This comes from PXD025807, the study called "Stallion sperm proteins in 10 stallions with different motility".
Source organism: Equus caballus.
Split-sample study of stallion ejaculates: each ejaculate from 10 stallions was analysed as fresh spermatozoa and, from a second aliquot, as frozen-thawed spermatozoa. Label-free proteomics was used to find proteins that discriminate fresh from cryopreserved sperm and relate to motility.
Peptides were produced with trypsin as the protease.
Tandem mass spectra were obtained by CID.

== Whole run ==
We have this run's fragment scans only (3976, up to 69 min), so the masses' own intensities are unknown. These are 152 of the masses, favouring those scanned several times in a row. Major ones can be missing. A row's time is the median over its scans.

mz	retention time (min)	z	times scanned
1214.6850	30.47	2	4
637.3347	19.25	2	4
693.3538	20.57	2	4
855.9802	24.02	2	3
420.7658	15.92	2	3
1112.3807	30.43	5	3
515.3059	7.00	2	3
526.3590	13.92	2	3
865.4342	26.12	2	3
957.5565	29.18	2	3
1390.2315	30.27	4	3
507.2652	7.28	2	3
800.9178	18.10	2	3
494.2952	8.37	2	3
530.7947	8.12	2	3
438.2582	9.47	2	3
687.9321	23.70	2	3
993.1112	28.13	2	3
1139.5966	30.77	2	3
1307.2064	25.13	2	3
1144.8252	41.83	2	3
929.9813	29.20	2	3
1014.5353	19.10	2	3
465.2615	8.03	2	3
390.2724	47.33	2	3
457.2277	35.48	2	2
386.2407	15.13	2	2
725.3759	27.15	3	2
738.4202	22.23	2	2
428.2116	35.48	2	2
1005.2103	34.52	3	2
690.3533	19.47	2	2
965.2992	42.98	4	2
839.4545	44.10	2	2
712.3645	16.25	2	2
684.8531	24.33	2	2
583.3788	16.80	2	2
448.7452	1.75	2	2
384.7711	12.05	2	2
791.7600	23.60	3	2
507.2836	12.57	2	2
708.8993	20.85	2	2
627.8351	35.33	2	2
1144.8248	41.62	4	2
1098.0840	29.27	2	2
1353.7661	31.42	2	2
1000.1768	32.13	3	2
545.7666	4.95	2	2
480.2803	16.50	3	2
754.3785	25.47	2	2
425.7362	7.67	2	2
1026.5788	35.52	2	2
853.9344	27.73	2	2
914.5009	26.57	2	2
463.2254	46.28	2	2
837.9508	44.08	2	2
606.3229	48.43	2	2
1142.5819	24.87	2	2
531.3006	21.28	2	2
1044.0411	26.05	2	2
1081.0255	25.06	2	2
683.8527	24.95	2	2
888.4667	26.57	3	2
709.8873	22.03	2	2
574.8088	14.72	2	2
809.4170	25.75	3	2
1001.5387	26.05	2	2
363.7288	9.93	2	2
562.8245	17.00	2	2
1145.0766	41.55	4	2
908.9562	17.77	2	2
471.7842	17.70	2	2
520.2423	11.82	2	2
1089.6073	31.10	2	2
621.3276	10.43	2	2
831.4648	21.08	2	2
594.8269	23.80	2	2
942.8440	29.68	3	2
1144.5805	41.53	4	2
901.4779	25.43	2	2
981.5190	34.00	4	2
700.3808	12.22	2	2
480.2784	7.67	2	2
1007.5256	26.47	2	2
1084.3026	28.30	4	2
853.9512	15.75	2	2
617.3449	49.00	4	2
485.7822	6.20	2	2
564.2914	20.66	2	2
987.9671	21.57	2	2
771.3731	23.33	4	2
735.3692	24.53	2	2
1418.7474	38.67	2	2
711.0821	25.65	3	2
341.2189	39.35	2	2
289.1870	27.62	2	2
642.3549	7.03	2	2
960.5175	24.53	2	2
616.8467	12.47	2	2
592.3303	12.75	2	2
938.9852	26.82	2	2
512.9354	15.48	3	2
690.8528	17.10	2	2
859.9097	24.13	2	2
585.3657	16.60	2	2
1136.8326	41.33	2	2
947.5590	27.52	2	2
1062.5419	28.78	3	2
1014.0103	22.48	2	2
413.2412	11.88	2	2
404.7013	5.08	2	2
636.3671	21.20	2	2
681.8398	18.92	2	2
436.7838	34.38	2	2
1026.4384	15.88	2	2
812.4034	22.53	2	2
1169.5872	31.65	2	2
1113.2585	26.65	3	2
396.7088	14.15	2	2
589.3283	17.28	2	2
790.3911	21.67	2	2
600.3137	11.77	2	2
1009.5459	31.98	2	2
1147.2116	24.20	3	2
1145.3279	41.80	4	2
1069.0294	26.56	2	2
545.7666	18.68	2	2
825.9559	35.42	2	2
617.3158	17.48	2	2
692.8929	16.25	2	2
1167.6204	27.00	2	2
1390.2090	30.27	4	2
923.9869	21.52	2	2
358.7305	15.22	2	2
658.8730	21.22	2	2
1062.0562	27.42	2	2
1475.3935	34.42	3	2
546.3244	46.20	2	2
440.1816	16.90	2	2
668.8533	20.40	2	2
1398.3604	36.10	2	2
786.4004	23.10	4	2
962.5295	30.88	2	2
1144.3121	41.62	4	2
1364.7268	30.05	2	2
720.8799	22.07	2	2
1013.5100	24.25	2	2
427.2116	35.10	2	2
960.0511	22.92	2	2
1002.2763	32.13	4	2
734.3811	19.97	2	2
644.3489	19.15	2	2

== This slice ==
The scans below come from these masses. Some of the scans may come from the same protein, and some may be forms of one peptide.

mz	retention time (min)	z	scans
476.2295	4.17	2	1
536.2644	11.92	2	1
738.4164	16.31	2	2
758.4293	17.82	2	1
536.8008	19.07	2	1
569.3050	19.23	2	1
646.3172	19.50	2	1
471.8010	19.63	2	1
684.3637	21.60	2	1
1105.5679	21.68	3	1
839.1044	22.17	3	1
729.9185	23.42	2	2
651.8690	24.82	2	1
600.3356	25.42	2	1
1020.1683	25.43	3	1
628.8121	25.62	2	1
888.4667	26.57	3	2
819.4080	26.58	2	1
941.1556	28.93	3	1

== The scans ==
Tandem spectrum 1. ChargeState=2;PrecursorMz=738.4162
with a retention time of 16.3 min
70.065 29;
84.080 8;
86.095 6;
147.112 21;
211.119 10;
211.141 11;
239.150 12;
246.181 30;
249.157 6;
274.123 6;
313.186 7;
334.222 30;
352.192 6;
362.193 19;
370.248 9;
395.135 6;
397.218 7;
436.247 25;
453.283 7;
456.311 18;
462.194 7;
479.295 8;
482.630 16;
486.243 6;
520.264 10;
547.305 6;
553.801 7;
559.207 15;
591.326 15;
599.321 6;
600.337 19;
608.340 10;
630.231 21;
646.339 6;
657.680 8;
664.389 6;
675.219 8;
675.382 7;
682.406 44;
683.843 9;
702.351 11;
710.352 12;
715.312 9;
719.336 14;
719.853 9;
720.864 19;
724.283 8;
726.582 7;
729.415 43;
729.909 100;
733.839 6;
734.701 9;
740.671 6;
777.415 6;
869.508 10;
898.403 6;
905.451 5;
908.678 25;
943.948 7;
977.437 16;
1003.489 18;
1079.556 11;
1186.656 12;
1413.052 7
Peptide candidates:
- QKITHWPEPIVK (90%)
From: Phosphatidylethanolamine binding protein 4 (PEBP4, A0A9L0T910)
What each peak is:
70.065 29 (P immonium);
84.080 8 (K-NH3 immonium);
86.095 6 (L/I immonium);
147.112 21 (y1);
211.119 10 (n/a);
211.141 11 (int PI);
239.150 12 (b2-H2O);
246.181 30 (y2);
249.157 6 (n/a);
274.123 6 (n/a);
313.186 7 (n/a);
334.222 30 (n/a);
352.192 6 (n/a);
362.193 19 (n/a);
370.248 9 (b3);
395.135 6 (n/a);
397.218 7 (n/a);
436.247 25 (n/a);
453.283 7 (b4-H2O);
456.311 18 (y4);
462.194 7 (n/a);
479.295 8 (n/a);
482.630 16 (n/a);
486.243 6 (n/a);
520.264 10 (n/a);
547.305 6 (n/a);
553.801 7 (y9²⁺);
559.207 15 (n/a);
591.326 15 (b5-NH3);
599.321 6 (n/a);
600.337 19 (n/a);
608.340 10 (b5);
630.231 21 (n/a);
646.339 6 (n/a);
657.680 8 (n/a);
664.389 6 (n/a);
675.219 8 (n/a);
675.382 7 (n/a);
682.406 44 (y6);
683.843 9 (n/a);
702.351 11 (n/a);
710.352 12 (n/a);
715.312 9 (n/a);
719.336 14 (n/a);
719.853 9 (n/a);
720.864 19 (n/a);
724.283 8 (n/a);
726.582 7 (n/a);
729.415 43 (precursor-H2O²⁺);
729.909 100 (precursor-NH3²⁺);
733.839 6 (n/a);
734.701 9 (n/a);
740.671 6 (n/a);
777.415 6 (b6-NH3);
869.508 10 (n/a);
898.403 6 (n/a);
905.451 5 (n/a);
908.678 25 (n/a);
943.948 7 (n/a);
977.437 16 (n/a);
1003.489 18 (b8-NH3);
1079.556 11 (n/a);
1186.656 12 (n/a);
1413.052 7 (n/a)

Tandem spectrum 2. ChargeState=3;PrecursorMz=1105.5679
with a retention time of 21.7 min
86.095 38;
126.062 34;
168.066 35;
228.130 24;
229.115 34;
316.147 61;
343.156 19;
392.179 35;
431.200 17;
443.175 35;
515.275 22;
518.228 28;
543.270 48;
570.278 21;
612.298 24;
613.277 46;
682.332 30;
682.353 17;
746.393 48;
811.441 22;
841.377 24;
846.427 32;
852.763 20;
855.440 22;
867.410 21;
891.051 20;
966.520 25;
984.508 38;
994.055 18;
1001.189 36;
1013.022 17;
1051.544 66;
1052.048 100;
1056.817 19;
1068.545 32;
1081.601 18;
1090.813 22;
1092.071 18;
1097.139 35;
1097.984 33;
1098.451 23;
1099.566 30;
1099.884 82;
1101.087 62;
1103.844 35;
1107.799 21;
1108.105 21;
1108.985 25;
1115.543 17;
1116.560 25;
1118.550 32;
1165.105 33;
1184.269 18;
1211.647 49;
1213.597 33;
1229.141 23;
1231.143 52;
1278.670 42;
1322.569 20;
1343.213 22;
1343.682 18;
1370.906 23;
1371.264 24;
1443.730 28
Peptide candidates:
- ISDINSEVQQVPLAESLKPEYREDIQASR (90%)
From: Sperm equatorial segment protein 1 (SPESP1, A0A3Q2HFA8)
What each peak is:
86.095 38 (L/I immonium);
126.062 34 (n/a);
168.066 35 (n/a);
228.130 24 (n/a);
229.115 34 (n/a);
316.147 61 (b3);
343.156 19 (n/a);
392.179 35 (n/a);
431.200 17 (n/a);
443.175 35 (n/a);
515.275 22 (n/a);
518.228 28 (n/a);
543.270 48 (b5);
570.278 21 (n/a);
612.298 24 (b6-H2O);
613.277 46 (b6-NH3);
682.332 30 (y11²⁺);
682.353 17 (n/a);
746.393 48 (y12²⁺);
811.441 22 (n/a);
841.377 24 (b8-NH3);
846.427 32 (y14²⁺);
852.763 20 (n/a);
855.440 22 (n/a);
867.410 21 (n/a);
891.051 20 (n/a);
966.520 25 (n/a);
984.508 38 (n/a);
994.055 18 (n/a);
1001.189 36 (n/a);
1013.022 17 (n/a);
1051.544 66 (y18²⁺);
1052.048 100 (y18²⁺ M+1);
1056.817 19 (n/a);
1068.545 32 (n/a);
1081.601 18 (n/a);
1090.813 22 (n/a);
1092.071 18 (y19-H2O²⁺);
1097.139 35 (n/a);
1097.984 33 (n/a);
1098.451 23 (n/a);
1099.566 30 (precursor-H2O³⁺);
1099.884 82 (precursor-NH3³⁺);
1101.087 62 (y19²⁺);
1103.844 35 (n/a);
1107.799 21 (n/a);
1108.105 21 (n/a);
1108.985 25 (n/a);
1115.543 17 (n/a);
1116.560 25 (n/a);
1118.550 32 (n/a);
1165.105 33 (y20²⁺);
1184.269 18 (n/a);
1211.647 49 (n/a);
1213.597 33 (b11);
1229.141 23 (y21²⁺);
1231.143 52 (n/a);
1278.670 42 (y22²⁺);
1322.569 20 (n/a);
1343.213 22 (y23²⁺);
1343.682 18 (n/a);
1370.906 23 (n/a);
1371.264 24 (n/a);
1443.730 28 (y25²⁺)

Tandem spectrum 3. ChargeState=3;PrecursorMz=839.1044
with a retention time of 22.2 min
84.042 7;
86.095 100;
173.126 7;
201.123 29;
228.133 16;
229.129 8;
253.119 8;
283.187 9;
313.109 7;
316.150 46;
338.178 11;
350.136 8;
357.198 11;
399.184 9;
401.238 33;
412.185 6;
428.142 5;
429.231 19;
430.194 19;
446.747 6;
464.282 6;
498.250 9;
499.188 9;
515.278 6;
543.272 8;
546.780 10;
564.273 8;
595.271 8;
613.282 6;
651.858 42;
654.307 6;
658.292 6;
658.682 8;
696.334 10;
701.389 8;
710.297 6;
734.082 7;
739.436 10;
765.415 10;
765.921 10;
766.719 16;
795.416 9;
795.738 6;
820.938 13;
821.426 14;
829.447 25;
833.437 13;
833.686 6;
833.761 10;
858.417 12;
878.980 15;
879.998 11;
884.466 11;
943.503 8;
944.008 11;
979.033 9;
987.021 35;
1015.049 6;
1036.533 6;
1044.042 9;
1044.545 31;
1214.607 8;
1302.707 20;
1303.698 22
Compared with scan 2, the neutral mass is about 799.39 Da lighter. The peaks in common include that scan's b3 and b5. Shifted by that mass, divided by the ion's charge: that scan's y18²⁺ to 651.86 (y11²⁺ here), y19²⁺ to 701.39 (y12²⁺ here), y20²⁺ to 765.42 (y13²⁺ here), y21²⁺ to 829.45 (y14²⁺ here), y22²⁺ to 878.98 (y15²⁺ here).
Peptide candidates:
- ISDINSEVQQVPLAESLKPEYR (99%)
From: Sperm equatorial segment protein 1 (SPESP1, A0A3Q2HFA8)
What each peak is:
84.042 7 (n/a);
86.095 100 (L/I immonium);
173.126 7 (a2);
201.123 29 (b2);
228.133 16 (int IN);
229.129 8 (n/a);
253.119 8 (n/a);
283.187 9 (n/a);
313.109 7 (n/a);
316.150 46 (b3);
338.178 11 (y2);
350.136 8 (n/a);
357.198 11 (n/a);
399.184 9 (n/a);
401.238 33 (a4);
412.185 6 (n/a);
428.142 5 (n/a);
429.231 19 (b4);
430.194 19 (int SDIN);
446.747 6 (y7²⁺);
464.282 6 (n/a);
498.250 9 (n/a);
499.188 9 (n/a);
515.278 6 (a5);
543.272 8 (b5);
546.780 10 (y9²⁺);
564.273 8 (y4);
595.271 8 (n/a);
613.282 6 (b6-NH3);
651.858 42 (y11²⁺);
654.307 6 (n/a);
658.292 6 (n/a);
658.682 8 (n/a);
696.334 10 (n/a);
701.389 8 (y12²⁺);
710.297 6 (n/a);
734.082 7 (n/a);
739.436 10 (n/a);
765.415 10 (y13²⁺);
765.921 10 (y13²⁺ M+1);
766.719 16 (n/a);
795.416 9 (n/a);
795.738 6 (n/a);
820.938 13 (y14-NH3²⁺);
821.426 14 (n/a);
829.447 25 (y14²⁺);
833.437 13 (precursor-NH3³⁺);
833.686 6 (n/a);
833.761 10 (n/a);
858.417 12 (b8);
878.980 15 (y15²⁺);
879.998 11 (n/a);
884.466 11 (n/a);
943.503 8 (y16²⁺);
944.008 11 (y16²⁺ M+1);
979.033 9 (n/a);
987.021 35 (y17²⁺);
1015.049 6 (n/a);
1036.533 6 (n/a);
1044.042 9 (y18²⁺);
1044.545 31 (n/a);
1214.607 8 (n/a);
1302.707 20 (y11);
1303.698 22 (n/a)

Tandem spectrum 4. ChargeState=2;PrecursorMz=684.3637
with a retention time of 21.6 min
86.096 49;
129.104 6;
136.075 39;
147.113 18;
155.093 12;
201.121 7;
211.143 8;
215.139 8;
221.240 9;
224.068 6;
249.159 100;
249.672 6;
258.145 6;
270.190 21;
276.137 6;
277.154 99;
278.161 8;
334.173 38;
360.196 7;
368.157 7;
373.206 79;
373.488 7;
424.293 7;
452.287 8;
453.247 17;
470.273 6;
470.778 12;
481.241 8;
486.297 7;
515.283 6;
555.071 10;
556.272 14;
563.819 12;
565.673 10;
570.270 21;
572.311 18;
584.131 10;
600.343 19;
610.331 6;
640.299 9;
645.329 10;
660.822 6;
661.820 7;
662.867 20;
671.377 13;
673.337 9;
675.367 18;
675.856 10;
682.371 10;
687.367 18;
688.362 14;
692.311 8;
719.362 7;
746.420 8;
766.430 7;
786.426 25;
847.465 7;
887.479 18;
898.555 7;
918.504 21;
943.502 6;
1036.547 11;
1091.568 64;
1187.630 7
Peptide candidates:
- LYGFTVSNIPEK (99%)
From: Spermatogenesis and centriole associated 1 (SPATC1, A0A9L0TIY4)
What each peak is:
86.096 49 (L/I immonium);
129.104 6 (n/a);
136.075 39 (Y immonium);
147.113 18 (y1);
155.093 12 (n/a);
201.121 7 (int TV);
211.143 8 (int IP);
215.139 8 (n/a);
221.240 9 (n/a);
224.068 6 (n/a);
249.159 100 (a2);
249.672 6 (n/a);
258.145 6 (y2-H2O);
270.190 21 (n/a);
276.137 6 (n/a);
277.154 99 (b2);
278.161 8 (n/a);
334.173 38 (b3);
360.196 7 (n/a);
368.157 7 (int YGF);
373.206 79 (y3);
373.488 7 (n/a);
424.293 7 (n/a);
452.287 8 (n/a);
453.247 17 (a4);
470.273 6 (n/a);
470.778 12 (n/a);
481.241 8 (b4);
486.297 7 (y4);
515.283 6 (n/a);
555.071 10 (n/a);
556.272 14 (n/a);
563.819 12 (n/a);
565.673 10 (n/a);
570.270 21 (n/a);
572.311 18 (n/a);
584.131 10 (n/a);
600.343 19 (y5);
610.331 6 (n/a);
640.299 9 (n/a);
645.329 10 (n/a);
660.822 6 (n/a);
661.820 7 (n/a);
662.867 20 (n/a);
671.377 13 (n/a);
673.337 9 (n/a);
675.367 18 (precursor-H2O²⁺);
675.856 10 (precursor-NH3²⁺);
682.371 10 (n/a);
687.367 18 (y6);
688.362 14 (n/a);
692.311 8 (n/a);
719.362 7 (n/a);
746.420 8 (n/a);
766.430 7 (n/a);
786.426 25 (y7);
847.465 7 (n/a);
887.479 18 (y8);
898.555 7 (n/a);
918.504 21 (n/a);
943.502 6 (n/a);
1036.547 11 (n/a);
1091.568 64 (y10);
1187.630 7 (n/a)

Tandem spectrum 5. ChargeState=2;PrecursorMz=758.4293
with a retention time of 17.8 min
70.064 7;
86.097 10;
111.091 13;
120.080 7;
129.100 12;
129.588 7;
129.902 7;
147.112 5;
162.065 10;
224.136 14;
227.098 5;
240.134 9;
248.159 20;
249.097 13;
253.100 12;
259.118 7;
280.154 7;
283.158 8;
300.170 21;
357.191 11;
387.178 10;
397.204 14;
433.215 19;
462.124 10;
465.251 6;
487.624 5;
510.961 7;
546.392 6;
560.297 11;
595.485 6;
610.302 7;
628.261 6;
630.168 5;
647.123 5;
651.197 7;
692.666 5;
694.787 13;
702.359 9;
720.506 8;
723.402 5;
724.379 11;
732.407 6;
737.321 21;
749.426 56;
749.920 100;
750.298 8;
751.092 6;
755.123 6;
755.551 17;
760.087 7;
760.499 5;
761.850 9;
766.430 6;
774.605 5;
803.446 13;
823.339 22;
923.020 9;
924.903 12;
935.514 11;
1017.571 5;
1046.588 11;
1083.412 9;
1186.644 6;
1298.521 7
Peptide candidates:
- QIKETLAHFSLTK (90%)
From: hexokinase (HK1, A0A3Q2H007)
What each peak is:
70.064 7 (n/a);
86.097 10 (L/I immonium);
111.091 13 (n/a);
120.080 7 (F immonium);
129.100 12 (n/a);
129.588 7 (n/a);
129.902 7 (n/a);
147.112 5 (y1);
162.065 10 (n/a);
224.136 14 (b2-H2O);
227.098 5 (n/a);
240.134 9 (n/a);
248.159 20 (y2);
249.097 13 (n/a);
253.100 12 (n/a);
259.118 7 (n/a);
280.154 7 (n/a);
283.158 8 (n/a);
300.170 21 (n/a);
357.191 11 (n/a);
387.178 10 (n/a);
397.204 14 (n/a);
433.215 19 (n/a);
462.124 10 (n/a);
465.251 6 (n/a);
487.624 5 (n/a);
510.961 7 (n/a);
546.392 6 (n/a);
560.297 11 (n/a);
595.485 6 (n/a);
610.302 7 (n/a);
628.261 6 (n/a);
630.168 5 (n/a);
647.123 5 (n/a);
651.197 7 (n/a);
692.666 5 (n/a);
694.787 13 (n/a);
702.359 9 (n/a);
720.506 8 (n/a);
723.402 5 (n/a);
724.379 11 (n/a);
732.407 6 (y6);
737.321 21 (n/a);
749.426 56 (precursor-H2O²⁺);
749.920 100 (precursor-NH3²⁺);
750.298 8 (n/a);
751.092 6 (n/a);
755.123 6 (n/a);
755.551 17 (n/a);
760.087 7 (n/a);
760.499 5 (n/a);
761.850 9 (n/a);
766.430 6 (n/a);
774.605 5 (n/a);
803.446 13 (y7);
823.339 22 (n/a);
923.020 9 (n/a);
924.903 12 (n/a);
935.514 11 (n/a);
1017.571 5 (y9);
1046.588 11 (n/a);
1083.412 9 (n/a);
1186.644 6 (n/a);
1298.521 7 (n/a)

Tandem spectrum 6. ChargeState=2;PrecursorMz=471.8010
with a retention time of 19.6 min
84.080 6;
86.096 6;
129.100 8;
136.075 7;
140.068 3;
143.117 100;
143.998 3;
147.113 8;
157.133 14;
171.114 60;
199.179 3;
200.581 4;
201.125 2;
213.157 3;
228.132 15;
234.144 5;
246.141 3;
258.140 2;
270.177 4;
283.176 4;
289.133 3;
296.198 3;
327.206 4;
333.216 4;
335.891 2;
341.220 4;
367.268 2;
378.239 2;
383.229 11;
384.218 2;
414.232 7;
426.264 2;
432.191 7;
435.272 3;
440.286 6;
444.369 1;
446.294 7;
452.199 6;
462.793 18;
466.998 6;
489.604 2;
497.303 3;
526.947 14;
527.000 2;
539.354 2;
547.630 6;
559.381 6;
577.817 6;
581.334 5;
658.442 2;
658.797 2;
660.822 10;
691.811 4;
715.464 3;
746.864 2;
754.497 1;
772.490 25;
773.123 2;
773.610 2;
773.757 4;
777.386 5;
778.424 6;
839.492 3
Peptide candidates:
- GLGGVILVSK (99%)
From: Isoaspartyl peptidase/L-asparaginase (ASRGL1, F6R089)
What each peak is:
84.080 6 (K-NH3 immonium);
86.096 6 (L/I immonium);
129.100 8 (y1-H2O);
136.075 7 (n/a);
140.068 3 (n/a);
143.117 100 (a2);
143.998 3 (n/a);
147.113 8 (y1);
157.133 14 (n/a);
171.114 60 (b2);
199.179 3 (n/a);
200.581 4 (n/a);
201.125 2 (n/a);
213.157 3 (int VI);
228.132 15 (b3);
234.144 5 (y2);
246.141 3 (n/a);
258.140 2 (n/a);
270.177 4 (int GVI);
283.176 4 (n/a);
289.133 3 (n/a);
296.198 3 (n/a);
327.206 4 (n/a);
333.216 4 (y3);
335.891 2 (n/a);
341.220 4 (n/a);
367.268 2 (n/a);
378.239 2 (y8-NH3²⁺);
383.229 11 (n/a);
384.218 2 (b5);
414.232 7 (n/a);
426.264 2 (n/a);
432.191 7 (n/a);
435.272 3 (n/a);
440.286 6 (n/a);
444.369 1 (n/a);
446.294 7 (y4);
452.199 6 (n/a);
462.793 18 (precursor-H2O²⁺);
466.998 6 (n/a);
489.604 2 (n/a);
497.303 3 (b6);
526.947 14 (n/a);
527.000 2 (n/a);
539.354 2 (n/a);
547.630 6 (n/a);
559.381 6 (y5);
577.817 6 (n/a);
581.334 5 (n/a);
658.442 2 (y6);
658.797 2 (n/a);
660.822 10 (n/a);
691.811 4 (n/a);
715.464 3 (y7);
746.864 2 (n/a);
754.497 1 (y8-H2O);
772.490 25 (y8);
773.123 2 (n/a);
773.610 2 (n/a);
773.757 4 (n/a);
777.386 5 (n/a);
778.424 6 (n/a);
839.492 3 (n/a)

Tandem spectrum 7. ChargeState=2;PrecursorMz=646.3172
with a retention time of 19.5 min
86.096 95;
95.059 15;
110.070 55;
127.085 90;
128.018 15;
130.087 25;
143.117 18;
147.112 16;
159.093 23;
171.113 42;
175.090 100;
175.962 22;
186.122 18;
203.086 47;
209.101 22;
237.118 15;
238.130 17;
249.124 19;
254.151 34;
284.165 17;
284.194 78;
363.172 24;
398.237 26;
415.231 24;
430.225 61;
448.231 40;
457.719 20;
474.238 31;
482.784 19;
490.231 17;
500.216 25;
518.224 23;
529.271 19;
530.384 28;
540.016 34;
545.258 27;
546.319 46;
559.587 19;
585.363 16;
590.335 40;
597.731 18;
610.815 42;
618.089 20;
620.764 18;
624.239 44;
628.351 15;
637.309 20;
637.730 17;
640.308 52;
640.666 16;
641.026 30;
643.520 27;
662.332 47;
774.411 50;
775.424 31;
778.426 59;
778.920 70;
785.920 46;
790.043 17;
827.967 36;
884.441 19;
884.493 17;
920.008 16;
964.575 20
Peptide candidates:
- AMDSLIDVYHK (90%)
From: EF-hand domain-containing protein (A0A3Q2I6I4)
What each peak is:
86.096 95 (L/I immonium);
95.059 15 (n/a);
110.070 55 (H immonium);
127.085 90 (n/a);
128.018 15 (n/a);
130.087 25 (y1-NH3);
143.117 18 (n/a);
147.112 16 (y1);
159.093 23 (n/a);
171.113 42 (n/a);
175.090 100 (a2);
175.962 22 (n/a);
186.122 18 (n/a);
203.086 47 (b2);
209.101 22 (n/a);
237.118 15 (n/a);
238.130 17 (n/a);
249.124 19 (n/a);
254.151 34 (n/a);
284.165 17 (n/a);
284.194 78 (n/a);
363.172 24 (n/a);
398.237 26 (n/a);
415.231 24 (n/a);
430.225 61 (n/a);
448.231 40 (n/a);
457.719 20 (n/a);
474.238 31 (n/a);
482.784 19 (n/a);
490.231 17 (a5);
500.216 25 (b5-H2O);
518.224 23 (b5);
529.271 19 (y4-NH3);
530.384 28 (n/a);
540.016 34 (n/a);
545.258 27 (n/a);
546.319 46 (n/a);
559.587 19 (n/a);
585.363 16 (n/a);
590.335 40 (n/a);
597.731 18 (n/a);
610.815 42 (y10²⁺);
618.089 20 (n/a);
620.764 18 (n/a);
624.239 44 (n/a);
628.351 15 (n/a);
637.309 20 (precursor-H2O²⁺);
637.730 17 (n/a);
640.308 52 (n/a);
640.666 16 (n/a);
641.026 30 (n/a);
643.520 27 (n/a);
662.332 47 (n/a);
774.411 50 (y6);
775.424 31 (n/a);
778.426 59 (n/a);
778.920 70 (n/a);
785.920 46 (n/a);
790.043 17 (n/a);
827.967 36 (n/a);
884.441 19 (n/a);
884.493 17 (n/a);
920.008 16 (n/a);
964.575 20 (n/a)

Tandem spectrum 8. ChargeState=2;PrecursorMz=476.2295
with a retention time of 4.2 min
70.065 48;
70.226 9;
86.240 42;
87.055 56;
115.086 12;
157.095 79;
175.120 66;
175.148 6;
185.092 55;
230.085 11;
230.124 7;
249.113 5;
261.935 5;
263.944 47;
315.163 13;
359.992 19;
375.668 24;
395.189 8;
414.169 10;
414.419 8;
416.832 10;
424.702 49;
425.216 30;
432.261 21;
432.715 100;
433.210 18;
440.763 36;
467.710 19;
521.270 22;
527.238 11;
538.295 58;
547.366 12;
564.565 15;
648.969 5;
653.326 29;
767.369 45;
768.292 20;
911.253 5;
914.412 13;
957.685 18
Peptide candidates:
- SPNDIYSR (99%)
From: Sperm equatorial segment protein 1 (SPESP1, A0A3Q2HFA8)
What each peak is:
70.065 48 (P immonium);
70.226 9 (n/a);
86.240 42 (n/a);
87.055 56 (N immonium);
115.086 12 (n/a);
157.095 79 (a2);
175.120 66 (y1);
175.148 6 (n/a);
185.092 55 (b2);
230.085 11 (n/a);
230.124 7 (n/a);
249.113 5 (n/a);
261.935 5 (n/a);
263.944 47 (n/a);
315.163 13 (n/a);
359.992 19 (n/a);
375.668 24 (y6-NH3²⁺);
395.189 8 (n/a);
414.169 10 (b4);
414.419 8 (n/a);
416.832 10 (n/a);
424.702 49 (n/a);
425.216 30 (y3);
432.261 21 (n/a);
432.715 100 (y7²⁺);
433.210 18 (n/a);
440.763 36 (n/a);
467.710 19 (precursor-NH3²⁺);
521.270 22 (y4-NH3);
527.238 11 (b5);
538.295 58 (y4);
547.366 12 (n/a);
564.565 15 (n/a);
648.969 5 (n/a);
653.326 29 (y5);
767.369 45 (y6);
768.292 20 (n/a);
911.253 5 (n/a);
914.412 13 (n/a);
957.685 18 (n/a)

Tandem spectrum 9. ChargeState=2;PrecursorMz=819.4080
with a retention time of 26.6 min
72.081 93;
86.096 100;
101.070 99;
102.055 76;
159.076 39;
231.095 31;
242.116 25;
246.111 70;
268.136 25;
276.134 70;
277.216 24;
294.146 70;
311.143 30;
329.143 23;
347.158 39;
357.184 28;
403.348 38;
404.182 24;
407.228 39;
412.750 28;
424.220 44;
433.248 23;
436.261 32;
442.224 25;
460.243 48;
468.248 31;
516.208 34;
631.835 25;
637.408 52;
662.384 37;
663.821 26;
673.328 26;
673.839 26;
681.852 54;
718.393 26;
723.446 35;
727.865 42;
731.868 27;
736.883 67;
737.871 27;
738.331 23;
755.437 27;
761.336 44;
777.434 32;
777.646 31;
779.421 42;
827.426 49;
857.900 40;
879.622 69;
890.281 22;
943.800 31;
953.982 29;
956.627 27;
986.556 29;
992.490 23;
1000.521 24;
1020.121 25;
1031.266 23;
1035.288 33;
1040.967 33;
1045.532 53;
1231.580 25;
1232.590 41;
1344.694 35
Peptide candidates:
- SASTLWDVQKDLQF (99%)
From: L-lactate dehydrogenase (LDHC, A0A5F5PIH4)
What each peak is:
72.081 93 (V immonium);
86.096 100 (L/I immonium);
101.070 99 (Q immonium);
102.055 76 (n/a);
159.076 39 (b2);
231.095 31 (n/a);
242.116 25 (n/a);
246.111 70 (b3);
268.136 25 (n/a);
276.134 70 (y2-H2O);
277.216 24 (n/a);
294.146 70 (y2);
311.143 30 (n/a);
329.143 23 (b4-H2O);
347.158 39 (b4);
357.184 28 (n/a);
403.348 38 (n/a);
404.182 24 (n/a);
407.228 39 (y3);
412.750 28 (n/a);
424.220 44 (n/a);
433.248 23 (n/a);
436.261 32 (n/a);
442.224 25 (b5-H2O);
460.243 48 (b5);
468.248 31 (n/a);
516.208 34 (n/a);
631.835 25 (n/a);
637.408 52 (n/a);
662.384 37 (n/a);
663.821 26 (n/a);
673.328 26 (n/a);
673.839 26 (n/a);
681.852 54 (n/a);
718.393 26 (n/a);
723.446 35 (n/a);
727.865 42 (b13-H2O²⁺);
731.868 27 (y12-NH3²⁺);
736.883 67 (b13²⁺);
737.871 27 (n/a);
738.331 23 (n/a);
755.437 27 (n/a);
761.336 44 (b7);
777.434 32 (n/a);
777.646 31 (n/a);
779.421 42 (n/a);
827.426 49 (n/a);
857.900 40 (n/a);
879.622 69 (n/a);
890.281 22 (n/a);
943.800 31 (n/a);
953.982 29 (n/a);
956.627 27 (n/a);
986.556 29 (n/a);
992.490 23 (y8);
1000.521 24 (n/a);
1020.121 25 (n/a);
1031.266 23 (n/a);
1035.288 33 (n/a);
1040.967 33 (n/a);
1045.532 53 (n/a);
1231.580 25 (b11);
1232.590 41 (n/a);
1344.694 35 (b12)

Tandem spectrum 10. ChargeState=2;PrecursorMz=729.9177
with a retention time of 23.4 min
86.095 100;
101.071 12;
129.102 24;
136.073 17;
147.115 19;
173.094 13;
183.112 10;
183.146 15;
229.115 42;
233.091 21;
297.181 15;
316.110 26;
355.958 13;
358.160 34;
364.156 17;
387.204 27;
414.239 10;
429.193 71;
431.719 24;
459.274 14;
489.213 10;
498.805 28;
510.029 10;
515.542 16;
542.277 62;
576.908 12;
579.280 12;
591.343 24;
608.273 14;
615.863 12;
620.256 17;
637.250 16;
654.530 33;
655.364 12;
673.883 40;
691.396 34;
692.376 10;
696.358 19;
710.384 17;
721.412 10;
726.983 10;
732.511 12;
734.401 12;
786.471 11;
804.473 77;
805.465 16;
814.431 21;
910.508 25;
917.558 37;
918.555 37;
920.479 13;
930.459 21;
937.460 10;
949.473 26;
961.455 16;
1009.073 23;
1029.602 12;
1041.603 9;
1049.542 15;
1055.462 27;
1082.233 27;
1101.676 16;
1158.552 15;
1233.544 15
Peptide candidates:
- IDEAILITWTKR (99%)
From: hexokinase (HK1, A0A3Q2H007)
What each peak is:
86.095 100 (L/I immonium);
101.071 12 (n/a);
129.102 24 (n/a);
136.073 17 (n/a);
147.115 19 (n/a);
173.094 13 (n/a);
183.112 10 (n/a);
183.146 15 (n/a);
229.115 42 (b2);
233.091 21 (n/a);
297.181 15 (n/a);
316.110 26 (int DEA);
355.958 13 (n/a);
358.160 34 (b3);
364.156 17 (n/a);
387.204 27 (n/a);
414.239 10 (n/a);
429.193 71 (b4);
431.719 24 (n/a);
459.274 14 (y7²⁺);
489.213 10 (n/a);
498.805 28 (n/a);
510.029 10 (n/a);
515.542 16 (n/a);
542.277 62 (b5);
576.908 12 (n/a);
579.280 12 (n/a);
591.343 24 (n/a);
608.273 14 (n/a);
615.863 12 (y10²⁺);
620.256 17 (n/a);
637.250 16 (n/a);
654.530 33 (n/a);
655.364 12 (b6);
673.883 40 (n/a);
691.396 34 (y5);
692.376 10 (n/a);
696.358 19 (n/a);
710.384 17 (n/a);
721.412 10 (precursor-NH3²⁺);
726.983 10 (n/a);
732.511 12 (n/a);
734.401 12 (n/a);
786.471 11 (y6-H2O);
804.473 77 (y6);
805.465 16 (n/a);
814.431 21 (n/a);
910.508 25 (n/a);
917.558 37 (y7);
918.555 37 (y7 M+1);
920.479 13 (n/a);
930.459 21 (n/a);
937.460 10 (n/a);
949.473 26 (n/a);
961.455 16 (n/a);
1009.073 23 (n/a);
1029.602 12 (n/a);
1041.603 9 (n/a);
1049.542 15 (n/a);
1055.462 27 (n/a);
1082.233 27 (n/a);
1101.676 16 (y9);
1158.552 15 (n/a);
1233.544 15 (n/a)

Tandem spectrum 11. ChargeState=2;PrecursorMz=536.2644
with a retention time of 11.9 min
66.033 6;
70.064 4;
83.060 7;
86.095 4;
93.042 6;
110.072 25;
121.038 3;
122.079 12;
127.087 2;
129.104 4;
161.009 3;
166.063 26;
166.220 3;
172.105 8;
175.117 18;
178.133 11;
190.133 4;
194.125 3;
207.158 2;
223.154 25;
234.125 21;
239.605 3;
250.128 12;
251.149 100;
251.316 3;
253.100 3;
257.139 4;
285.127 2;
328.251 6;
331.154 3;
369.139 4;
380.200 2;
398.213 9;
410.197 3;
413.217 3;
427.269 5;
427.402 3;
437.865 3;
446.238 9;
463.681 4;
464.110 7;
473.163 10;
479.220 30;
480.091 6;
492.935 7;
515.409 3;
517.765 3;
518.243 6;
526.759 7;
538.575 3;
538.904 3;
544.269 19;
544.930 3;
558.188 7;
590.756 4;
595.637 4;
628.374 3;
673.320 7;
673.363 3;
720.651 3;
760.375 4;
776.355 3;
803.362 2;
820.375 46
Peptide candidates: unidentified

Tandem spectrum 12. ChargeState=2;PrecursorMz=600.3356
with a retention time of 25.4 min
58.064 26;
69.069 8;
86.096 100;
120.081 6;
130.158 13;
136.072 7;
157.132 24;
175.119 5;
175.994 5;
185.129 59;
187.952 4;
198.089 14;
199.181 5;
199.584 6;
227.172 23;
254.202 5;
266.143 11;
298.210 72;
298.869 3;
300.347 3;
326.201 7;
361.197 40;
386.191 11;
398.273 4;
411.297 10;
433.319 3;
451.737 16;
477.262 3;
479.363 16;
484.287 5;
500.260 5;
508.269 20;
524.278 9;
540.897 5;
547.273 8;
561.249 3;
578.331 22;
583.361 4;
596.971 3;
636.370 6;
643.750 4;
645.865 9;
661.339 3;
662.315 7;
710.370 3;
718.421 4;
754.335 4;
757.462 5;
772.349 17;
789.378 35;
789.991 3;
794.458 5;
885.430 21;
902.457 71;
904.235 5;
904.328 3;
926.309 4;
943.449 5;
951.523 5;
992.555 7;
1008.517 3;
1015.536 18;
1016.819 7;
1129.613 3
Peptide candidates:
- ALIIQNWWR (99%)
From: U3 small nucleolar RNA-interacting protein 2 (IQCF1, F6RPC7)
What each peak is:
58.064 26 (n/a);
69.069 8 (n/a);
86.096 100 (L/I immonium);
120.081 6 (n/a);
130.158 13 (n/a);
136.072 7 (n/a);
157.132 24 (a2);
175.119 5 (y1);
175.994 5 (n/a);
185.129 59 (b2);
187.952 4 (n/a);
198.089 14 (n/a);
199.181 5 (int LI-CO);
199.584 6 (n/a);
227.172 23 (int LI);
254.202 5 (n/a);
266.143 11 (n/a);
298.210 72 (b3);
298.869 3 (n/a);
300.347 3 (n/a);
326.201 7 (n/a);
361.197 40 (y2);
386.191 11 (n/a);
398.273 4 (n/a);
411.297 10 (b4);
433.319 3 (n/a);
451.737 16 (y6²⁺);
477.262 3 (n/a);
479.363 16 (n/a);
484.287 5 (n/a);
500.260 5 (n/a);
508.269 20 (y7²⁺);
524.278 9 (n/a);
540.897 5 (n/a);
547.273 8 (y3);
561.249 3 (n/a);
578.331 22 (n/a);
583.361 4 (n/a);
596.971 3 (n/a);
636.370 6 (b6-NH3);
643.750 4 (n/a);
645.865 9 (n/a);
661.339 3 (n/a);
662.315 7 (n/a);
710.370 3 (n/a);
718.421 4 (n/a);
754.335 4 (n/a);
757.462 5 (n/a);
772.349 17 (y5-NH3);
789.378 35 (y5);
789.991 3 (n/a);
794.458 5 (n/a);
885.430 21 (y6-NH3);
902.457 71 (y6);
904.235 5 (n/a);
904.328 3 (n/a);
926.309 4 (n/a);
943.449 5 (n/a);
951.523 5 (n/a);
992.555 7 (n/a);
1008.517 3 (b8-NH3);
1015.536 18 (y7);
1016.819 7 (n/a);
1129.613 3 (n/a)

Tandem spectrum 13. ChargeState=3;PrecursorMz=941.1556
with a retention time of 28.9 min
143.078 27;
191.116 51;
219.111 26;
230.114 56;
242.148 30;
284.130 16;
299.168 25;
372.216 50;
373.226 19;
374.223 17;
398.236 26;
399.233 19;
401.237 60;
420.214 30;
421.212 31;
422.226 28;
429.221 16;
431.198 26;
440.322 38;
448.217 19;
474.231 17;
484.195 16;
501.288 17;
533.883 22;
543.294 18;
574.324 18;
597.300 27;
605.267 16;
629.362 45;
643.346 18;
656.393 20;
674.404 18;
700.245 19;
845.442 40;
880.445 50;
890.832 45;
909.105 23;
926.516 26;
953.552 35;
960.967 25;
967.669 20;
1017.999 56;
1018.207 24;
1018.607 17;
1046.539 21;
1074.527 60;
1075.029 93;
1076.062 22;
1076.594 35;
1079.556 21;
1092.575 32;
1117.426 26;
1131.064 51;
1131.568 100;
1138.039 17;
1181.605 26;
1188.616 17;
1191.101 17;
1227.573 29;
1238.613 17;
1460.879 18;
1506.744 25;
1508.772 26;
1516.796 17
Peptide candidates:
- AFTQLLLDDDC[Carbamidomethyl]PTAIFPSRPFLQR (90%)
From: Choline transporter-like protein (SLC44A5, A0A9L0T742)
What each peak is:
143.078 27 (n/a);
191.116 51 (a2);
219.111 26 (b2);
230.114 56 (n/a);
242.148 30 (n/a);
284.130 16 (n/a);
299.168 25 (n/a);
372.216 50 (n/a);
373.226 19 (n/a);
374.223 17 (n/a);
398.236 26 (n/a);
399.233 19 (y3-NH3);
401.237 60 (n/a);
420.214 30 (n/a);
421.212 31 (n/a);
422.226 28 (n/a);
429.221 16 (n/a);
431.198 26 (b4-NH3);
440.322 38 (n/a);
448.217 19 (b4);
474.231 17 (n/a);
484.195 16 (n/a);
501.288 17 (n/a);
533.883 22 (n/a);
543.294 18 (b5-H2O);
574.324 18 (y9²⁺);
597.300 27 (n/a);
605.267 16 (n/a);
629.362 45 (n/a);
643.346 18 (y5-NH3);
656.393 20 (n/a);
674.404 18 (n/a);
700.245 19 (n/a);
845.442 40 (y14²⁺);
880.445 50 (n/a);
890.832 45 (n/a);
909.105 23 (n/a);
926.516 26 (n/a);
953.552 35 (n/a);
960.967 25 (n/a);
967.669 20 (n/a);
1017.999 56 (y17²⁺);
1018.207 24 (n/a);
1018.607 17 (n/a);
1046.539 21 (n/a);
1074.527 60 (y18²⁺);
1075.029 93 (y18²⁺ M+1);
1076.062 22 (n/a);
1076.594 35 (n/a);
1079.556 21 (n/a);
1092.575 32 (n/a);
1117.426 26 (n/a);
1131.064 51 (y19²⁺);
1131.568 100 (y19²⁺ M+1);
1138.039 17 (n/a);
1181.605 26 (n/a);
1188.616 17 (n/a);
1191.101 17 (n/a);
1227.573 29 (n/a);
1238.613 17 (n/a);
1460.879 18 (n/a);
1506.744 25 (n/a);
1508.772 26 (n/a);
1516.796 17 (n/a)

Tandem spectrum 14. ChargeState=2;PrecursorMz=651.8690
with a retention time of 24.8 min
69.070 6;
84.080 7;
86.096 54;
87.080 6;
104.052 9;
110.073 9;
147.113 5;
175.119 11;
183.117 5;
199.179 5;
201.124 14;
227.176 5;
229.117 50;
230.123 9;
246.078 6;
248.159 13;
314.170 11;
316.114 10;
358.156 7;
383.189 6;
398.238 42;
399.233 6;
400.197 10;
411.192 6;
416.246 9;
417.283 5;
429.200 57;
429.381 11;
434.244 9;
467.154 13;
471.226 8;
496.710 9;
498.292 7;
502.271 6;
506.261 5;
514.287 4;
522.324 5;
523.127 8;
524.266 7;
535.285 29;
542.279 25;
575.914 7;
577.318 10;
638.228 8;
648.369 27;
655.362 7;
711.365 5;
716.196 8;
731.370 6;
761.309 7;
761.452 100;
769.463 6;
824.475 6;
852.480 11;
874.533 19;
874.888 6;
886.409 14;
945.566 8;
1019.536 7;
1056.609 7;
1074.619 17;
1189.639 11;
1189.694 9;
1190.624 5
Against scan 10, the neutral mass is about 156.10 Da lighter. Recurring here: that scan's b2, b3, b4, b5 and b6. Shifted by that mass: that scan's y6 to 648.37 (y5 here), y7 to 761.45 (y6 here), y9 to 945.57 (y8 here).
Peptide candidates:
- IDEAILITWTK (99%)
From: hexokinase (HK1, A0A3Q2H007)
What each peak is:
69.070 6 (n/a);
84.080 7 (K-NH3 immonium);
86.096 54 (L/I immonium);
87.080 6 (n/a);
104.052 9 (n/a);
110.073 9 (n/a);
147.113 5 (y1);
175.119 11 (n/a);
183.117 5 (n/a);
199.179 5 (int IL-CO);
201.124 14 (a2);
227.176 5 (int IL);
229.117 50 (b2);
230.123 9 (n/a);
246.078 6 (n/a);
248.159 13 (y2);
314.170 11 (int EAI);
316.114 10 (int DEA);
358.156 7 (b3);
383.189 6 (n/a);
398.238 42 (n/a);
399.233 6 (n/a);
400.197 10 (n/a);
411.192 6 (n/a);
416.246 9 (n/a);
417.283 5 (n/a);
429.200 57 (b4);
429.381 11 (n/a);
434.244 9 (n/a);
467.154 13 (n/a);
471.226 8 (n/a);
496.710 9 (n/a);
498.292 7 (n/a);
502.271 6 (n/a);
506.261 5 (n/a);
514.287 4 (a5);
522.324 5 (n/a);
523.127 8 (n/a);
524.266 7 (b5-H2O);
535.285 29 (y4);
542.279 25 (b5);
575.914 7 (n/a);
577.318 10 (n/a);
638.228 8 (n/a);
648.369 27 (y5);
655.362 7 (b6);
711.365 5 (n/a);
716.196 8 (n/a);
731.370 6 (n/a);
761.309 7 (n/a);
761.452 100 (y6);
769.463 6 (n/a);
824.475 6 (n/a);
852.480 11 (n/a);
874.533 19 (y7);
874.888 6 (n/a);
886.409 14 (n/a);
945.566 8 (y8);
1019.536 7 (n/a);
1056.609 7 (y9-H2O);
1074.619 17 (y9);
1189.639 11 (y10);
1189.694 9 (n/a);
1190.624 5 (n/a)

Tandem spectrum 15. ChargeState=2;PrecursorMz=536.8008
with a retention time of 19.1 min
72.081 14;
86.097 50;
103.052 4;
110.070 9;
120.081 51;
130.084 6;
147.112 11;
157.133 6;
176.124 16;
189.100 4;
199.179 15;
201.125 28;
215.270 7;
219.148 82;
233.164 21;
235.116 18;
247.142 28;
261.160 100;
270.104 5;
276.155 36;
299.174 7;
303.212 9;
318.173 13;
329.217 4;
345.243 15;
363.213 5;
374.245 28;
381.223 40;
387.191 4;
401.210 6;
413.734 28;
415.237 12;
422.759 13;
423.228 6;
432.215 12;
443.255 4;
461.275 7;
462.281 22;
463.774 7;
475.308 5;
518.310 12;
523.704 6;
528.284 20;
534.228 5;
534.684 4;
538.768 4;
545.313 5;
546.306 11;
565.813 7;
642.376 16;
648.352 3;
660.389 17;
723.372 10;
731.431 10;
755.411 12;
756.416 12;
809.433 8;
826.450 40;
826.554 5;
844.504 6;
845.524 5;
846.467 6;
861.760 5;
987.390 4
Peptide candidates:
- FVANIFPHK (98%)
From: inorganic diphosphatase (PPA2, A0A3Q2I8U5)
What each peak is:
72.081 14 (V immonium);
86.097 50 (L/I immonium);
103.052 4 (n/a);
110.070 9 (H immonium);
120.081 51 (F immonium);
130.084 6 (y1-NH3);
147.112 11 (y1);
157.133 6 (n/a);
176.124 16 (n/a);
189.100 4 (n/a);
199.179 15 (n/a);
201.125 28 (n/a);
215.270 7 (n/a);
219.148 82 (a2);
233.164 21 (int IF-CO);
235.116 18 (int PH);
247.142 28 (b2);
261.160 100 (int IF);
270.104 5 (n/a);
276.155 36 (n/a);
299.174 7 (n/a);
303.212 9 (n/a);
318.173 13 (n/a);
329.217 4 (n/a);
345.243 15 (n/a);
363.213 5 (y3-H2O);
374.245 28 (n/a);
381.223 40 (y3);
387.191 4 (n/a);
401.210 6 (n/a);
413.734 28 (y7²⁺);
415.237 12 (n/a);
422.759 13 (n/a);
423.228 6 (n/a);
432.215 12 (b4);
443.255 4 (n/a);
461.275 7 (n/a);
462.281 22 (n/a);
463.774 7 (n/a);
475.308 5 (n/a);
518.310 12 (n/a);
523.704 6 (n/a);
528.284 20 (y4);
534.228 5 (n/a);
534.684 4 (n/a);
538.768 4 (n/a);
545.313 5 (b5);
546.306 11 (n/a);
565.813 7 (n/a);
642.376 16 (n/a);
648.352 3 (n/a);
660.389 17 (n/a);
723.372 10 (n/a);
731.431 10 (n/a);
755.411 12 (y6);
756.416 12 (n/a);
809.433 8 (y7-NH3);
826.450 40 (y7);
826.554 5 (n/a);
844.504 6 (n/a);
845.524 5 (n/a);
846.467 6 (n/a);
861.760 5 (n/a);
987.390 4 (n/a)

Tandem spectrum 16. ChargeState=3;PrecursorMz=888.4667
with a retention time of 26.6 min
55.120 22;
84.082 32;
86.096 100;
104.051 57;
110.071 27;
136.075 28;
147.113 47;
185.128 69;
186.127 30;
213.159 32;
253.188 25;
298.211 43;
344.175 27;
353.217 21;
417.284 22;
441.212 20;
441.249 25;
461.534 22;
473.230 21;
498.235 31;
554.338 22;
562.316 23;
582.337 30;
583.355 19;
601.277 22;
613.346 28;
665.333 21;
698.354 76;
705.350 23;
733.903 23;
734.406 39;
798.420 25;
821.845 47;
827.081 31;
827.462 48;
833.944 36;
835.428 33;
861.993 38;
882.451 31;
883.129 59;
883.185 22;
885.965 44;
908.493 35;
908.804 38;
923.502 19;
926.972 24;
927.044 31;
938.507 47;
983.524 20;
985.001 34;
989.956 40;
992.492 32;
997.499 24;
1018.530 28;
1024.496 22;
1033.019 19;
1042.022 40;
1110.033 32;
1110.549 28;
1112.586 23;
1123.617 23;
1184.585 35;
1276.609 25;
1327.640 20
Peptide candidates:
- LALFHVEQGKTLEEAADISLGYMK (99%)
From: Isoaspartyl peptidase/L-asparaginase (ASRGL1, F6R089)
What each peak is:
55.120 22 (n/a);
84.082 32 (n/a);
86.096 100 (L/I immonium);
104.051 57 (M immonium);
110.071 27 (H immonium);
136.075 28 (Y immonium);
147.113 47 (y1);
185.128 69 (b2);
186.127 30 (n/a);
213.159 32 (n/a);
253.188 25 (n/a);
298.211 43 (b3);
344.175 27 (n/a);
353.217 21 (n/a);
417.284 22 (n/a);
441.212 20 (y3);
441.249 25 (n/a);
461.534 22 (n/a);
473.230 21 (n/a);
498.235 31 (y4);
554.338 22 (n/a);
562.316 23 (b10²⁺);
582.337 30 (b5);
583.355 19 (n/a);
601.277 22 (n/a);
613.346 28 (n/a);
665.333 21 (n/a);
698.354 76 (y6);
705.350 23 (n/a);
733.903 23 (b13²⁺);
734.406 39 (b13²⁺ M+1);
798.420 25 (b14²⁺);
821.845 47 (n/a);
827.081 31 (y22³⁺);
827.462 48 (n/a);
833.944 36 (b15²⁺);
835.428 33 (n/a);
861.993 38 (n/a);
882.451 31 (precursor-H2O³⁺);
883.129 59 (n/a);
883.185 22 (n/a);
885.965 44 (n/a);
908.493 35 (n/a);
908.804 38 (n/a);
923.502 19 (n/a);
926.972 24 (b17²⁺);
927.044 31 (n/a);
938.507 47 (b8);
983.524 20 (b18²⁺);
985.001 34 (n/a);
989.956 40 (n/a);
992.492 32 (n/a);
997.499 24 (y9);
1018.530 28 (b19-NH3²⁺);
1024.496 22 (n/a);
1033.019 19 (y19-NH3²⁺);
1042.022 40 (n/a);
1110.033 32 (y20²⁺);
1110.549 28 (n/a);
1112.586 23 (n/a);
1123.617 23 (b10);
1184.585 35 (n/a);
1276.609 25 (n/a);
1327.640 20 (n/a)

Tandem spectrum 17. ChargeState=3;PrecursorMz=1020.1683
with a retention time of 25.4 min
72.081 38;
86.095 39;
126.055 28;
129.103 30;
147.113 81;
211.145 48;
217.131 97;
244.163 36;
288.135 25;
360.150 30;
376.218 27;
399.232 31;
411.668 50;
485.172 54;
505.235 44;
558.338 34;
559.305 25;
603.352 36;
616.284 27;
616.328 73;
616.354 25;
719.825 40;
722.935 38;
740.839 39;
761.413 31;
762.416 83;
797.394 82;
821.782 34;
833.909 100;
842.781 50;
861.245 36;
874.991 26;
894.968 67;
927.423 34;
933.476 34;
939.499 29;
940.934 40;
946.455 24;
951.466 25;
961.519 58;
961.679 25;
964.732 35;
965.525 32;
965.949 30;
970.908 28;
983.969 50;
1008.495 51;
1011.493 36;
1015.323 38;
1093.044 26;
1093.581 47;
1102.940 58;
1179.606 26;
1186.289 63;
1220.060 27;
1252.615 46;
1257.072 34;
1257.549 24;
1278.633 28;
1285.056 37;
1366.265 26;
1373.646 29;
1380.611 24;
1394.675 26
Peptide candidates:
- C[Carbamidomethyl]DN[Ammonia-loss]SHKTPFISPLLASQSMSIGTQVGTAK (35%)
From: Acrosin-binding protein (ACRBP, A0A9L0R2I4), if the peptide is right
What each peak is:
72.081 38 (V immonium);
86.095 39 (L/I immonium);
126.055 28 (n/a);
129.103 30 (y1-H2O);
147.113 81 (y1);
211.145 48 (n/a);
217.131 97 (n/a);
244.163 36 (n/a);
288.135 25 (n/a);
360.150 30 (n/a);
376.218 27 (y4);
399.232 31 (n/a);
411.668 50 (n/a);
485.172 54 (n/a);
505.235 44 (n/a);
558.338 34 (n/a);
559.305 25 (n/a);
603.352 36 (y6);
616.284 27 (n/a);
616.328 73 (n/a);
616.354 25 (n/a);
719.825 40 (n/a);
722.935 38 (n/a);
740.839 39 (b13²⁺);
761.413 31 (y8);
762.416 83 (n/a);
797.394 82 (b14²⁺);
821.782 34 (n/a);
833.909 100 (n/a);
842.781 50 (n/a);
861.245 36 (n/a);
874.991 26 (n/a);
894.968 67 (y18²⁺);
927.423 34 (n/a);
933.476 34 (n/a);
939.499 29 (n/a);
940.934 40 (n/a);
946.455 24 (n/a);
951.466 25 (n/a);
961.519 58 (y10);
961.679 25 (n/a);
964.732 35 (n/a);
965.525 32 (n/a);
965.949 30 (n/a);
970.908 28 (n/a);
983.969 50 (b18²⁺);
1008.495 51 (n/a);
1011.493 36 (n/a);
1015.323 38 (n/a);
1093.044 26 (n/a);
1093.581 47 (n/a);
1102.940 58 (n/a);
1179.606 26 (y12);
1186.289 63 (n/a);
1220.060 27 (b23-NH3²⁺);
1252.615 46 (n/a);
1257.072 34 (n/a);
1257.549 24 (n/a);
1278.633 28 (n/a);
1285.056 37 (n/a);
1366.265 26 (n/a);
1373.646 29 (n/a);
1380.611 24 (n/a);
1394.675 26 (y14)

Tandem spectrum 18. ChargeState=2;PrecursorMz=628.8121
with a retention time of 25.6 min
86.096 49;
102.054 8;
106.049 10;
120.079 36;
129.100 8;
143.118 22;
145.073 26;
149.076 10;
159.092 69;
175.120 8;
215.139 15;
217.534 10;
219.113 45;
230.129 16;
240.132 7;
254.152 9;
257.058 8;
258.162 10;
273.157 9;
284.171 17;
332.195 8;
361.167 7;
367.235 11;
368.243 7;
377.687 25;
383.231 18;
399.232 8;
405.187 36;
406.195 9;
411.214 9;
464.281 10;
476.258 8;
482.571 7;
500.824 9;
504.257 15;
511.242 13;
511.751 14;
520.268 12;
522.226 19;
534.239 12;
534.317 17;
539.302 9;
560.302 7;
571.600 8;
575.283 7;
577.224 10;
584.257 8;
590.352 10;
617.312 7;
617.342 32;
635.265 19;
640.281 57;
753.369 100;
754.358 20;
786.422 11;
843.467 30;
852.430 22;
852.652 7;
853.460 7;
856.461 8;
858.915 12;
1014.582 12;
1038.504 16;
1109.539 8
Peptide candidates:
- FAWVLGMNYR (99%)
From: Ciliary microtubule inner protein 2A (CIMIP2A, F6ZE89)
What each peak is:
86.096 49 (L/I immonium);
102.054 8 (n/a);
106.049 10 (n/a);
120.079 36 (F immonium);
129.100 8 (n/a);
143.118 22 (n/a);
145.073 26 (n/a);
149.076 10 (n/a);
159.092 69 (W immonium);
175.120 8 (y1);
215.139 15 (n/a);
217.534 10 (n/a);
219.113 45 (b2);
230.129 16 (n/a);
240.132 7 (n/a);
254.152 9 (n/a);
257.058 8 (n/a);
258.162 10 (n/a);
273.157 9 (n/a);
284.171 17 (n/a);
332.195 8 (n/a);
361.167 7 (n/a);
367.235 11 (n/a);
368.243 7 (n/a);
377.687 25 (n/a);
383.231 18 (n/a);
399.232 8 (n/a);
405.187 36 (b3);
406.195 9 (n/a);
411.214 9 (n/a);
464.281 10 (n/a);
476.258 8 (n/a);
482.571 7 (n/a);
500.824 9 (n/a);
504.257 15 (b4);
511.242 13 (y8-NH3²⁺);
511.751 14 (n/a);
520.268 12 (n/a);
522.226 19 (n/a);
534.239 12 (n/a);
534.317 17 (n/a);
539.302 9 (n/a);
560.302 7 (n/a);
571.600 8 (n/a);
575.283 7 (n/a);
577.224 10 (n/a);
584.257 8 (n/a);
590.352 10 (n/a);
617.312 7 (n/a);
617.342 32 (b5);
635.265 19 (n/a);
640.281 57 (y5);
753.369 100 (y6);
754.358 20 (n/a);
786.422 11 (n/a);
843.467 30 (n/a);
852.430 22 (y7);
852.652 7 (n/a);
853.460 7 (n/a);
856.461 8 (n/a);
858.915 12 (n/a);
1014.582 12 (n/a);
1038.504 16 (y8);
1109.539 8 (y9)

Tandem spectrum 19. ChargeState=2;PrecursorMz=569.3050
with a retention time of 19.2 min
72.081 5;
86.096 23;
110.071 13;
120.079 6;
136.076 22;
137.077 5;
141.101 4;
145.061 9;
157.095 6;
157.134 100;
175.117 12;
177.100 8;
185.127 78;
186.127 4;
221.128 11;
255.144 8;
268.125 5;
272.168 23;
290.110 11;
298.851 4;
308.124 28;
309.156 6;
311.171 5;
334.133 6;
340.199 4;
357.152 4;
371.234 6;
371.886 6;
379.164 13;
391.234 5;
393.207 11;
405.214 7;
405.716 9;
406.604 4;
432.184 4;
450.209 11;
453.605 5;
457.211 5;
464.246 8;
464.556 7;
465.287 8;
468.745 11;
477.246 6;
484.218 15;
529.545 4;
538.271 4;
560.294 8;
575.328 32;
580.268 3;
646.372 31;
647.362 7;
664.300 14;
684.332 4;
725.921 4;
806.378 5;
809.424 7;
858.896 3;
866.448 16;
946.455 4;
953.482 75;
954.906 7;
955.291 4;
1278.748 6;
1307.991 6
Peptide candidates:
- AISGYAGFVPR (99%)
From: Ciliary microtubule inner protein 2A (CIMIP2A, F6ZE89)
What each peak is:
72.081 5 (V immonium);
86.096 23 (L/I immonium);
110.071 13 (n/a);
120.079 6 (F immonium);
136.076 22 (Y immonium);
137.077 5 (Y immonium M+1);
141.101 4 (n/a);
145.061 9 (int SG);
157.095 6 (n/a);
157.134 100 (a2);
175.117 12 (y1);
177.100 8 (n/a);
185.127 78 (b2);
186.127 4 (n/a);
221.128 11 (n/a);
255.144 8 (y2-NH3);
268.125 5 (n/a);
272.168 23 (y2);
290.110 11 (int SGY-H2O);
298.851 4 (n/a);
308.124 28 (int SGY);
309.156 6 (n/a);
311.171 5 (b4-H2O);
334.133 6 (n/a);
340.199 4 (n/a);
357.152 4 (n/a);
371.234 6 (y3);
371.886 6 (n/a);
379.164 13 (n/a);
391.234 5 (n/a);
393.207 11 (n/a);
405.214 7 (y7²⁺);
405.716 9 (n/a);
406.604 4 (n/a);
432.184 4 (n/a);
450.209 11 (n/a);
453.605 5 (n/a);
457.211 5 (n/a);
464.246 8 (n/a);
464.556 7 (n/a);
465.287 8 (n/a);
468.745 11 (n/a);
477.246 6 (y9²⁺);
484.218 15 (n/a);
529.545 4 (n/a);
538.271 4 (n/a);
560.294 8 (precursor-H2O²⁺);
575.328 32 (y5);
580.268 3 (n/a);
646.372 31 (y6);
647.362 7 (n/a);
664.300 14 (n/a);
684.332 4 (n/a);
725.921 4 (n/a);
806.378 5 (n/a);
809.424 7 (y7);
858.896 3 (n/a);
866.448 16 (b9);
946.455 4 (n/a);
953.482 75 (y9);
954.906 7 (n/a);
955.291 4 (n/a);
1278.748 6 (n/a);
1307.991 6 (n/a)

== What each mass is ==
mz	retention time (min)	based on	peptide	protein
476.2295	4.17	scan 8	SPNDIYSR	SPESP1
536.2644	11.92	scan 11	unlabelled	-
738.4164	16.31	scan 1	QKITHWPEPIVK	PEBP4
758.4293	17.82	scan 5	QIKETLAHFSLTK	HK1
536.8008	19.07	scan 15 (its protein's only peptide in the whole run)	FVANIFPHK	PPA2 (rests on one peptide)
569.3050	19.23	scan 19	AISGYAGFVPR	CIMIP2A
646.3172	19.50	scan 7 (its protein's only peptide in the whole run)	AMDSLIDVYHK	EF-hand domain-containing protein (A0A3Q2I6I4) (rests on one peptide)
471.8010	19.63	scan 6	GLGGVILVSK	ASRGL1
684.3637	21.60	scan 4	LYGFTVSNIPEK	SPATC1
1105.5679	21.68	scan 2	ISDINSEVQQVPLAESLKPEYREDIQASR	SPESP1
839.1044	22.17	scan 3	ISDINSEVQQVPLAESLKPEYR	SPESP1
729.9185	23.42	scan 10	IDEAILITWTKR	HK1
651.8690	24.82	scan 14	IDEAILITWTK	HK1
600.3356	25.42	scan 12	ALIIQNWWR	IQCF1
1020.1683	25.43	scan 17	C[Carbamidomethyl]DN[Ammonia-loss]SHKTPFISPLLASQSMSIGTQVGTAK (only a guess)	ACRBP, if the peptide is right
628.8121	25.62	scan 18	FAWVLGMNYR	CIMIP2A
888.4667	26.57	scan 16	LALFHVEQGKTLEEAADISLGYMK	ASRGL1
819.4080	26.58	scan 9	SASTLWDVQKDLQF	LDHC
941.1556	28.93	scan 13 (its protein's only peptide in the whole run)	AFTQLLLDDDC[Carbamidomethyl]PTAIFPSRPFLQR	SLC44A5 (rests on one peptide)

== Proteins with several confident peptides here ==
- Scans 2, 3 and 8: 3 peptides of Sperm equatorial segment protein 1 (SPESP1, A0A3Q2HFA8). These scans cover residues 52-59 and 219-247 of its 355 residues.
- Scans 5, 10 and 14: 3 peptides of hexokinase (HK1, A0A3Q2H007). These scans cover residues 167-178 and 473-485 of its 919 residues.
- Scans 6 and 16: 2 peptides of Isoaspartyl peptidase/L-asparaginase (ASRGL1, F6R089). These scans cover residues 233-256 and 261-270 of its 308 residues.
- Scans 18 and 19: 2 peptides of Ciliary microtubule inner protein 2A (CIMIP2A, F6ZE89). These scans cover residues 218-238 of its 320 residues.